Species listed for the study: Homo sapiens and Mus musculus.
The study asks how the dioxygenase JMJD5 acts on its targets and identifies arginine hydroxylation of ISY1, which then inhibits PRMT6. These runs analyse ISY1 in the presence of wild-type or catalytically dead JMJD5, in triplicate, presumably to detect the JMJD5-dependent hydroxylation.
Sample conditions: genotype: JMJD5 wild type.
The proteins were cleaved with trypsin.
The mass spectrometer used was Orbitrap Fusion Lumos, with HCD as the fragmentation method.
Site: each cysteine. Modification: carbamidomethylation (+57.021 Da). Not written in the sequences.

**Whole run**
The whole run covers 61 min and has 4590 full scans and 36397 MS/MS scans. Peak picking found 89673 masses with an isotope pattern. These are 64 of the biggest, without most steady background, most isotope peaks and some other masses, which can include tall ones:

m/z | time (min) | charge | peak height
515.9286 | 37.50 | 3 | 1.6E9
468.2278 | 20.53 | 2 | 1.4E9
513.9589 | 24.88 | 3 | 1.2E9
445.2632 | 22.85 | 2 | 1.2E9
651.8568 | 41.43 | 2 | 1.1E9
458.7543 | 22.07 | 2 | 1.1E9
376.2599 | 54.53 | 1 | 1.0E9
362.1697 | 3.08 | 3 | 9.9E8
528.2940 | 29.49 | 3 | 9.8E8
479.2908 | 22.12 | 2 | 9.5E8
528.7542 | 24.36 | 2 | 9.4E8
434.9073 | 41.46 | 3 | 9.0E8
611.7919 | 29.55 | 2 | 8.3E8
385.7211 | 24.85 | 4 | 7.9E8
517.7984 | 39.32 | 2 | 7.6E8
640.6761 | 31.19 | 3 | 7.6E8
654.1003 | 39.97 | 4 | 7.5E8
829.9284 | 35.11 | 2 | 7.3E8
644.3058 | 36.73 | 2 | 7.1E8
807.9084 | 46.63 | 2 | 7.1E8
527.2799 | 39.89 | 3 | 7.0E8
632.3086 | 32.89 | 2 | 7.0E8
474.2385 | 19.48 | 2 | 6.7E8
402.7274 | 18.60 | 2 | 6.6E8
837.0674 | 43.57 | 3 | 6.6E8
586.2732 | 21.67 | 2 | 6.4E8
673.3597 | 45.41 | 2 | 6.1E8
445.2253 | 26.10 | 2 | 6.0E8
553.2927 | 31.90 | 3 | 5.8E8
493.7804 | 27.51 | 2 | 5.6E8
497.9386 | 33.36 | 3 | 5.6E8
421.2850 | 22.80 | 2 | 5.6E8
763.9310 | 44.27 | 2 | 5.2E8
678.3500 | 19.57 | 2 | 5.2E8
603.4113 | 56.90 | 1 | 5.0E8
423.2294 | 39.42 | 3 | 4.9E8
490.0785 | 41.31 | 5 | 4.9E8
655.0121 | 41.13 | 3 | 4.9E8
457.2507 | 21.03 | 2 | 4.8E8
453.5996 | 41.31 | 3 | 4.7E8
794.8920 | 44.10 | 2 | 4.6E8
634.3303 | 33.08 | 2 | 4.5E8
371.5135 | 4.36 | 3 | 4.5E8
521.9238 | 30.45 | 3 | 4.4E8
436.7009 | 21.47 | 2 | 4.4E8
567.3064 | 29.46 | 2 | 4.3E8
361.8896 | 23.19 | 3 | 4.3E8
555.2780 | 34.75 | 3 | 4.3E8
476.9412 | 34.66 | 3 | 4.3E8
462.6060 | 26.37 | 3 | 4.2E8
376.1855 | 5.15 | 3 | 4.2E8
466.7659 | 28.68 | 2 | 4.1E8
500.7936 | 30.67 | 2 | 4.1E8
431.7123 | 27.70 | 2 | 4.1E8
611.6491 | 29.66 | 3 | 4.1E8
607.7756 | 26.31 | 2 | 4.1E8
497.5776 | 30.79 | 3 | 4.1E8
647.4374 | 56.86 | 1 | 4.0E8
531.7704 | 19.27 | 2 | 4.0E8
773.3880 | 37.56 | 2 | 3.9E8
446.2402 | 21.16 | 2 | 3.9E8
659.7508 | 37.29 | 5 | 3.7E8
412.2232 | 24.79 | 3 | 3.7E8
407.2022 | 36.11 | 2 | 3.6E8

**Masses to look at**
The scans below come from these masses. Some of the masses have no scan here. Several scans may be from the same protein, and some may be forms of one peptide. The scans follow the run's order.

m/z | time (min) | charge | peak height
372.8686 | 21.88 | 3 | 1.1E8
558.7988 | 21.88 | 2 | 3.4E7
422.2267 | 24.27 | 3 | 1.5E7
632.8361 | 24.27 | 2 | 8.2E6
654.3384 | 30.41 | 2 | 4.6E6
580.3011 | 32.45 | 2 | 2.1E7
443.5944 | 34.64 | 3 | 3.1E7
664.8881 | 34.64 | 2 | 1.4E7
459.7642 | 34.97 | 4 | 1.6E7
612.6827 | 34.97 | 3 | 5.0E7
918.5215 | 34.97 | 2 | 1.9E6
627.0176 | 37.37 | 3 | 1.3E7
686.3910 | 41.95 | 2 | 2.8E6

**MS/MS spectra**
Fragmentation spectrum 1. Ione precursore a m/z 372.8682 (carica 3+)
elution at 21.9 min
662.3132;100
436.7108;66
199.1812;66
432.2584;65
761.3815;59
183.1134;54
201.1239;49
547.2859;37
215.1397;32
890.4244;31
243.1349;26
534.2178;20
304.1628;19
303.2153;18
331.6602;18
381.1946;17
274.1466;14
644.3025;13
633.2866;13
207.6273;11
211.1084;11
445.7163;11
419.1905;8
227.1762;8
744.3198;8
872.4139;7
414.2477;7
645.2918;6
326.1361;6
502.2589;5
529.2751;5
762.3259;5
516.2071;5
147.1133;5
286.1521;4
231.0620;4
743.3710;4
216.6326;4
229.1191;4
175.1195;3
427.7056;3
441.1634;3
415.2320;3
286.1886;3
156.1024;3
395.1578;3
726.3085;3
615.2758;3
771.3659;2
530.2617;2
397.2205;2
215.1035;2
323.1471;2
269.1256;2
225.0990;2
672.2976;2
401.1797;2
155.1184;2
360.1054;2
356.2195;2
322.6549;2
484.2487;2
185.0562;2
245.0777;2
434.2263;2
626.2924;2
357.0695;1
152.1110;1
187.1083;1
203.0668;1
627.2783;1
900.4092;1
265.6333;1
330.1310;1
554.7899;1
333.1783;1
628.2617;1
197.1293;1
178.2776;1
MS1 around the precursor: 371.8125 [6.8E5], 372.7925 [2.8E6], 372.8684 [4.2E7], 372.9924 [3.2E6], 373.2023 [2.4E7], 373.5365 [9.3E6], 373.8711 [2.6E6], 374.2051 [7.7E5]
Fragment matches:
147.1133,y1 +K
303.2153,y2 +R
152.1110,y2^2
432.2584,y3 +E
216.6326,y3^2
547.2859,y4 +D
274.1466,y4^2
662.3132,y5 +D
331.6602,y5^2
761.3815,y6 +V
381.1946,y6^2
890.4244,y7 +E
445.7163,y7^2
502.2589,y8^2 +I
227.1762,b2 +LI
356.2195,b3 +E
286.1886,y2-17
414.2477,y3-18
415.2320,y3-17
207.6273,y3-18^2
529.2751,y4-18
530.2617,y4-17
265.6333,y4-17^2
644.3025,y5-18
645.2918,y5-17
322.6549,y5-18^2
323.1471,y5-17^2
743.3710,y6-18
872.4139,y7-18
436.7108,y7-18^2
199.1812,a2
187.1083,internal-VD-28
201.1239,internal-EV-28
203.0668,internal-DD-28
211.1084,internal-EV-18
215.1035,internal-VD
215.1397,internal-IE-28
229.1191,internal-EV
231.0620,internal-DD
243.1349,internal-IE
245.0777,internal-DE
286.1521,internal-ER
330.1310,internal-VDD
360.1054,internal-DDE
401.1797,internal-DER
516.2071,internal-DDER
Suggested sequence: LIEVDDERK
Confidence: 0.99
Competing matches: -
From: Small ribosomal subunit protein eS6 (RPS6, P62753)

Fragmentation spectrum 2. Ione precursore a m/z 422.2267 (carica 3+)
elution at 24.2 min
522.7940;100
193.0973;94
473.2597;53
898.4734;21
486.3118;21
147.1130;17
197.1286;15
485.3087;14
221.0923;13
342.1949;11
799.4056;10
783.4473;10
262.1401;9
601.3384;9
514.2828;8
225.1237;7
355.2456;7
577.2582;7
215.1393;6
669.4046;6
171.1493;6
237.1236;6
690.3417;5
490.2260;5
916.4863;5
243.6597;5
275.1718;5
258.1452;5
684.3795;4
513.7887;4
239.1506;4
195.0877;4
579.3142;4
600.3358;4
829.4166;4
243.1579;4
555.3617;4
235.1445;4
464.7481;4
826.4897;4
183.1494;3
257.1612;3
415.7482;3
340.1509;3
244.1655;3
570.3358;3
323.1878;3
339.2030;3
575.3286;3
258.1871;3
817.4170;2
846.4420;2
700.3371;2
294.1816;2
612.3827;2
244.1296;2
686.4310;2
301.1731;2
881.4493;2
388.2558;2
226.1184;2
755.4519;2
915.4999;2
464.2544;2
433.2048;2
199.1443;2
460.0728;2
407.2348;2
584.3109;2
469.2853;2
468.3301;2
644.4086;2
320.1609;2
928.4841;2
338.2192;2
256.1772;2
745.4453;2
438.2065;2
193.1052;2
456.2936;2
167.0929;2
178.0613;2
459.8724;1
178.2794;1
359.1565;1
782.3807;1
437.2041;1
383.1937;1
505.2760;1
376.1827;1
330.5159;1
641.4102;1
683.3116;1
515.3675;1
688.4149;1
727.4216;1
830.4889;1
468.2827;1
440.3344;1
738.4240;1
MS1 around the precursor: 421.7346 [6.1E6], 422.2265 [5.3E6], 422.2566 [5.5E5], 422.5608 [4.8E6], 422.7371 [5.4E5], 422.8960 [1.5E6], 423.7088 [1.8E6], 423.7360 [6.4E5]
Fragment matches:
147.1130,y1 +K
262.1401,y2 +D
376.1827,y3 +N
433.2048,y4 +G
490.2260,y5 +G
577.2582,y6 +S
690.3417,y7 +I
846.4420,y8 +R
473.2597,y9^2 +V
522.7940,y10^2 +V
221.0923,b2 +GY
320.1609,b3 +V
575.3286,b5 +VR
688.4149,b6 +I
244.1296,y2-18
359.1565,y3-17
829.4166,y8-17
928.4841,y9-17
464.2544,y9-18^2
464.7481,y9-17^2
513.7887,y10-18^2
514.2828,y10-17^2
193.0973,a2
171.1493,internal-VV-28
199.1443,internal-VV
256.1772,internal-VR
258.1452,internal-ISG
355.2456,internal-VVR
456.2936,internal-VRIS
468.3301,internal-VVRI
Suggested sequence: GYVVRISGGNDK
Confidence: 0.99
Competing matches: -
From: Small ribosomal subunit protein eS6 (RPS6, P62753)

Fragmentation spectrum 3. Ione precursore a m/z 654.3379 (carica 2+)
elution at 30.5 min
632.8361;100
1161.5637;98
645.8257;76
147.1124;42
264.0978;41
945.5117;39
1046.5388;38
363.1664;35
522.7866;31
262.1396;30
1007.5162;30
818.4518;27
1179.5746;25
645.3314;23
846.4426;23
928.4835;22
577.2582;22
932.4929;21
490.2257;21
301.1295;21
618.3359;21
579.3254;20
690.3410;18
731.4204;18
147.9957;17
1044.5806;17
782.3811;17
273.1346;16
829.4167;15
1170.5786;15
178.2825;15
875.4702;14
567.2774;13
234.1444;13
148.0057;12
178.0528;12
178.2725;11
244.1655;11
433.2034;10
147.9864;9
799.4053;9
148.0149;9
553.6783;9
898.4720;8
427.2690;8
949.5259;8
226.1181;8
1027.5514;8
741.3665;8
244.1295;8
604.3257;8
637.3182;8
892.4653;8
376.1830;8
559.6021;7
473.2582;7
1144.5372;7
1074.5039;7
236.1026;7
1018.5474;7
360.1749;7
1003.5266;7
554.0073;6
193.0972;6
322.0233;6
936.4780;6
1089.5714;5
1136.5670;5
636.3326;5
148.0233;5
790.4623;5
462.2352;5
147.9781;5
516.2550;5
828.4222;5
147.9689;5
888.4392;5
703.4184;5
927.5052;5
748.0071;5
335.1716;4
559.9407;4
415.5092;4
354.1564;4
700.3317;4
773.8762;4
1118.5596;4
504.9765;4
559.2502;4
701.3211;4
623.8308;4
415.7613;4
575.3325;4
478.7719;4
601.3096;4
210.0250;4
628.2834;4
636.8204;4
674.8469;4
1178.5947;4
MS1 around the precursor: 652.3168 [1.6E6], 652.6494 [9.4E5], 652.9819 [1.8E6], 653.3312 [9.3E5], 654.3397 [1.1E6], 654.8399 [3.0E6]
Against scan 2, the neutral mass is about 43.00 Da heavier. The peaks in common include scan 2's y2, y3, y4, y5, y6, y7, y8 and y9^2. Shifted by that mass: scan 2's b2 to 264.0978, b3 to 363.1664, b5 to 618.3359, b6 to 731.4204.
Fragment matches:
147.1124,y1 +K
262.1396,y2 +D
376.1830,y3 +N
433.2034,y4 +G
490.2257,y5 +G
577.2582,y6 +S
690.3410,y7 +I
846.4426,y8 +R
945.5117,y9 +V
473.2582,y9^2
1044.5806,y10 +V
604.3257,y11^2 +Y
264.0978,b2 +[+43.0058]-GY
363.1664,b3 +V
462.2352,b4 +V
618.3359,b5 +R
731.4204,b6 +I
818.4518,b7 +S
875.4702,b8 +G
932.4929,b9 +G
1046.5388,b10 +N
1161.5637,b11 +D
244.1295,y2-18
559.2502,y6-18
829.4167,y8-17
927.5052,y9-18
928.4835,y9-17
1027.5514,y10-17
601.3096,b5-17
1144.5372,b11-17
236.1026,a2
335.1716,a3
790.4623,a7
1018.5474,a10
645.3314,p-18^2
645.8257,p-17^2
Suggested sequence: [+43.0058]-GYVVRISGGNDK
Confidence: 0.90
Competing matches: -
From: Small ribosomal subunit protein eS6 (RPS6, P62753)

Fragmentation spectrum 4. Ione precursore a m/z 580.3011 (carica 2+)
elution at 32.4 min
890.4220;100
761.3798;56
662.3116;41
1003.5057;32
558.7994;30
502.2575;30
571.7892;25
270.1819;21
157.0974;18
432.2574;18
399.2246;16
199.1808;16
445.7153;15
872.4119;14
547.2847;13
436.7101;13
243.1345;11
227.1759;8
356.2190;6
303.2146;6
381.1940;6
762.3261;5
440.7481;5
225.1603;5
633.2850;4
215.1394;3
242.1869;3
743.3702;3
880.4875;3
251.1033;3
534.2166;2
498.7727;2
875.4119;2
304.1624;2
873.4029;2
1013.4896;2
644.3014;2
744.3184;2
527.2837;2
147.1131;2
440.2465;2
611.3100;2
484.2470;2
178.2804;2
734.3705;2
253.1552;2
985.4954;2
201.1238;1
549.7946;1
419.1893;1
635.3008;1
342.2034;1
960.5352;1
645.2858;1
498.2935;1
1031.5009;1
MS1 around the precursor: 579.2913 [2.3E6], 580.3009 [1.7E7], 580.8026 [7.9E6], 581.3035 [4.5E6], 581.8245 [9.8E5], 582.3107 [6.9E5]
Compared with scan 1, the neutral mass is about 43.00 Da heavier. The peaks in common include scan 1's y3, y4, y5, y6, y6^2, y7, y7^2 and y8^2. Moved by the same mass: that scan's b2 to 270.1819, b3 to 399.2246.
Fragment matches:
147.1131,y1 +K
303.2146,y2 +R
432.2574,y3 +E
547.2847,y4 +D
662.3116,y5 +D
761.3798,y6 +V
381.1940,y6^2
890.4220,y7 +E
445.7153,y7^2
1003.5057,y8 +I
502.2575,y8^2
157.0974,b1 +[+43.0058]-L
270.1819,b2 +I
399.2246,b3 +E
498.2935,b4 +V
1013.4896,b8
644.3014,y5-18
645.2858,y5-17
743.3702,y6-18
872.4119,y7-18
873.4029,y7-17
436.7101,y7-18^2
985.4954,y8-18
242.1869,a2
571.7892,p-17^2
215.1394,internal-IE-28
243.1345,internal-IE
342.2034,internal-IEV
Suggested sequence: [+43.0058]-LIEVDDERK
Confidence: 0.80
Competing matches: -
From: Small ribosomal subunit protein eS6 (RPS6, P62753), if the peptide is right

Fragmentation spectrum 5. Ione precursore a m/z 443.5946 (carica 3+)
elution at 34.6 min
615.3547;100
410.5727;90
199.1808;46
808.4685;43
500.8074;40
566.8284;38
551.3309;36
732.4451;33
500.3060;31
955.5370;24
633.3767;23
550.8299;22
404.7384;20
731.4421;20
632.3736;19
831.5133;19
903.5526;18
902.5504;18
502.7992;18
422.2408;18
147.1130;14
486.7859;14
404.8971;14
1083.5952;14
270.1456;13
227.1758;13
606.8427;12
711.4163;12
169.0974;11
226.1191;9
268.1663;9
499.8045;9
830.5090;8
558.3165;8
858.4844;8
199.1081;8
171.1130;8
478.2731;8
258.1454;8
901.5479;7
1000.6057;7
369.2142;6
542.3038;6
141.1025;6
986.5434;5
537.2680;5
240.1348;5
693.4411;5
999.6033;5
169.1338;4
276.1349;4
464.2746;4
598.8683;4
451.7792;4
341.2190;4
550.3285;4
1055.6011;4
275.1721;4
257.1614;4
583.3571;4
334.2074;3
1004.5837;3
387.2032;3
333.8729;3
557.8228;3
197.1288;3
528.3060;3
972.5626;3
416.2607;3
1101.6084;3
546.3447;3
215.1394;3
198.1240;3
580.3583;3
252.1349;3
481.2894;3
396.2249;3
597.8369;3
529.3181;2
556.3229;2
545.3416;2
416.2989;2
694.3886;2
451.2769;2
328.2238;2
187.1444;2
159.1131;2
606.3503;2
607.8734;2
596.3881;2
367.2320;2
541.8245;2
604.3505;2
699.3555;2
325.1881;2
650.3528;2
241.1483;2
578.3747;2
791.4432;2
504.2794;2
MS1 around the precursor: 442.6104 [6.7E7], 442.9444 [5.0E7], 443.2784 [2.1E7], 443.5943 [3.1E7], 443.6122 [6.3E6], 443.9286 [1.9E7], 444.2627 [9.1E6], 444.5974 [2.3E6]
Fragment matches:
147.1130,y1 +K
275.1721,y2 +Q
422.2408,y3 +F
537.2680,y4 +D
650.3528,y5 +L
1004.5837,y8 +VRV
502.7992,y8^2
566.8284,y9^2 +Q
615.3547,y10^2 +P
410.5727,y10^3
197.1288,b2 +VP
325.1881,b3 +Q
580.3583,b5 +VR
257.1614,y2-18
258.1454,y2-17
557.8228,y9-18^2
558.3165,y9-17^2
606.3503,y10-18^2
606.8427,y10-17^2
169.1338,a2
481.2894,internal-PQVR
693.4411,internal-PQVRVL
Suggested sequence: VPQVRVLDFQK
Confidence: 0.99
Competing matches: -
From: U2 small nuclear ribonucleoprotein A' (SNRPA1, P09661)

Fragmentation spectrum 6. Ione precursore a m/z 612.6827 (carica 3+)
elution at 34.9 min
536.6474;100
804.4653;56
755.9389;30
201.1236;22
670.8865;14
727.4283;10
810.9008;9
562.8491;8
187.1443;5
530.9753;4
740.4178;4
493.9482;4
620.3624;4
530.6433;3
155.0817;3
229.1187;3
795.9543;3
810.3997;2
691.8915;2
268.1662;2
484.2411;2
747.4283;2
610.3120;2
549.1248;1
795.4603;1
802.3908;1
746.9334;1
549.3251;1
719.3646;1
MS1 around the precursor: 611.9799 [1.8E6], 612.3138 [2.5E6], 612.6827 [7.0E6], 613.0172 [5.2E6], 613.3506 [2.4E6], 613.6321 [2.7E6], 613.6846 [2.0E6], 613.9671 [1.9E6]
Fragment matches:
562.8491,y10^2
620.3624,y11^2 +D
670.8865,y12^2 +T
727.4283,y13^2 +L
755.9389,y14^2 +G
804.4653,y15^2 +P
536.6474,y15^3
229.1187,b2 +DI
746.9334,y14-18^2
747.4283,y14-17^2
795.4603,y15-18^2
795.9543,y15-17^2
201.1236,a2
155.0817,internal-PG
268.1662,internal-IPG
484.2411,internal-PGLTD
Suggested sequence: DIPGLTDTTVPRRLGPK
Confidence: 0.90
Competing matches: -
From: Small ribosomal subunit protein eS6 (RPS6, P62753)

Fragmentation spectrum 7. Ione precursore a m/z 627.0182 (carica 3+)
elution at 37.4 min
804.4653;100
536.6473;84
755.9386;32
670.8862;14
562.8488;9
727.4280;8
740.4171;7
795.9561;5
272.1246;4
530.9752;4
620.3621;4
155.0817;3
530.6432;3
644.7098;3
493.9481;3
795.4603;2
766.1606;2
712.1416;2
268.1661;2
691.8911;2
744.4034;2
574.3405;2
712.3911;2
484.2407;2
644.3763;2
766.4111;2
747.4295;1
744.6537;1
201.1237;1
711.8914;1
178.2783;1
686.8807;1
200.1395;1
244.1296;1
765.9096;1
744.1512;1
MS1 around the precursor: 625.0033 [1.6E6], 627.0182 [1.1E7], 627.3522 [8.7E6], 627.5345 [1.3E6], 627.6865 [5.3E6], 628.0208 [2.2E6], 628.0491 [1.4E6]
Fragment matches:
562.8488,y10^2
620.3621,y11^2 +D
670.8862,y12^2 +T
727.4280,y13^2 +L
755.9386,y14^2 +G
804.4653,y15^2 +P
536.6473,y15^3
574.3405,y16^3 +I
272.1246,b2 +[+43.0058]-DI
747.4295,y14-17^2
795.4603,y15-18^2
795.9561,y15-17^2
244.1296,a2
155.0817,internal-PG
201.1237,internal-TV
268.1661,internal-IPG
484.2407,internal-PGLTD
Suggested sequence: [+43.0058]-DIPGLTDTTVPRRLGPK
Confidence: 0.30
Competing matches: -
From: Small ribosomal subunit protein eS6 (RPS6, P62753), if the peptide is right

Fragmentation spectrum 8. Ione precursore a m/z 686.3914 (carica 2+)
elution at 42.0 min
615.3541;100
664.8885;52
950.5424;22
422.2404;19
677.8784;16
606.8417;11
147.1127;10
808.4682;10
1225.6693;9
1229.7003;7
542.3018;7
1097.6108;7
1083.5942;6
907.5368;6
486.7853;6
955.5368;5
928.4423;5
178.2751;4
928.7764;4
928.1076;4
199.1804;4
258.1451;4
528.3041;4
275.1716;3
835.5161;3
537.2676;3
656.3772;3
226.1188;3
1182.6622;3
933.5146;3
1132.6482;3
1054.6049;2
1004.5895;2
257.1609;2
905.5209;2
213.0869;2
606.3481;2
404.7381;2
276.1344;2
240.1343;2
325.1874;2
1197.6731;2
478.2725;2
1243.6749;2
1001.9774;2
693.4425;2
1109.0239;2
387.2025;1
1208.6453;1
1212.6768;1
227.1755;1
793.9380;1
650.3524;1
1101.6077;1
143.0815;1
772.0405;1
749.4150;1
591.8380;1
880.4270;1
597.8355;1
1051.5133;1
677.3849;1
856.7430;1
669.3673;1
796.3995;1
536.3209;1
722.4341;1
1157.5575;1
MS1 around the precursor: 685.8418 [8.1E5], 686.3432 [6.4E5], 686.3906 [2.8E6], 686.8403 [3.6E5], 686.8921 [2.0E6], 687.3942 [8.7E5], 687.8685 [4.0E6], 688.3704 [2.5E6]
Compared with scan 5, the neutral mass is about 43.01 Da heavier. The peaks in common include that scan's y1, y2, y3, y4, y5, y8 and y10^2. Moved by the same mass: that scan's b2 to 240.1343.
Fragment matches:
147.1127,y1 +K
275.1716,y2 +Q
422.2404,y3 +F
537.2676,y4 +D
650.3524,y5 +L
749.4150,y6 +V
905.5209,y7 +R
1004.5895,y8 +V
1132.6482,y9 +Q
1229.7003,y10 +P
615.3541,y10^2
143.0815,b1 +[+43.0058]-V
240.1343,b2 +P
722.4341,b6
835.5161,b7 +L
950.5424,b8 +D
1097.6108,b9 +F
1225.6693,b10 +Q
257.1609,y2-18
258.1451,y2-17
1212.6768,y10-17
606.3481,y10-18^2
606.8417,y10-17^2
933.5146,b8-17
1208.6453,b10-17
1197.6731,a10
677.3849,p-18^2
677.8784,p-17^2
226.1188,internal-PQ
276.1344,internal-FQ
325.1874,internal-PQV
693.4425,internal-PQVRVL
Suggested sequence: [+43.0058]-VPQVRVLDFQK
Confidence: 0.90
Competing matches: -
From: U2 small nuclear ribonucleoprotein A' (SNRPA1, P09661)

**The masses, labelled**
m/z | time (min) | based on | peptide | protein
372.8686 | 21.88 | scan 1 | LIEVDDERK | RPS6
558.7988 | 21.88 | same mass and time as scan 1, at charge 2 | LIEVDDERK | RPS6
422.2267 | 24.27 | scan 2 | GYVVRISGGNDK | RPS6
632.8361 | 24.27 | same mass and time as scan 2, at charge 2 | GYVVRISGGNDK | RPS6
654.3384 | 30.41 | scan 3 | [+43.0058]-GYVVRISGGNDK | RPS6
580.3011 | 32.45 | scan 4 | [+43.0058]-LIEVDDERK (uncertain) | RPS6, if the peptide is right
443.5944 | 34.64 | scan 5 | VPQVRVLDFQK | SNRPA1
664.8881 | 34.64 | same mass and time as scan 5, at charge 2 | VPQVRVLDFQK | SNRPA1
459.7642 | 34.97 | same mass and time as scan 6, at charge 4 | DIPGLTDTTVPRRLGPK | RPS6
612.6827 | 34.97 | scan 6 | DIPGLTDTTVPRRLGPK | RPS6
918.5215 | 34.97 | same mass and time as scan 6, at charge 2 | DIPGLTDTTVPRRLGPK | RPS6
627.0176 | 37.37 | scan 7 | [+43.0058]-DIPGLTDTTVPRRLGPK (only a guess) | RPS6, if the peptide is right
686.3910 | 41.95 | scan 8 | [+43.0058]-VPQVRVLDFQK | SNRPA1

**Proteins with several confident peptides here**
- Scans 1, 2, 3 and 6: 3 peptides of Small ribosomal subunit protein eS6 (RPS6, P62753). These scans cover residues 15-23, 47-58 and 120-136 of its 249 residues. Scans 4 and 7 may belong here too.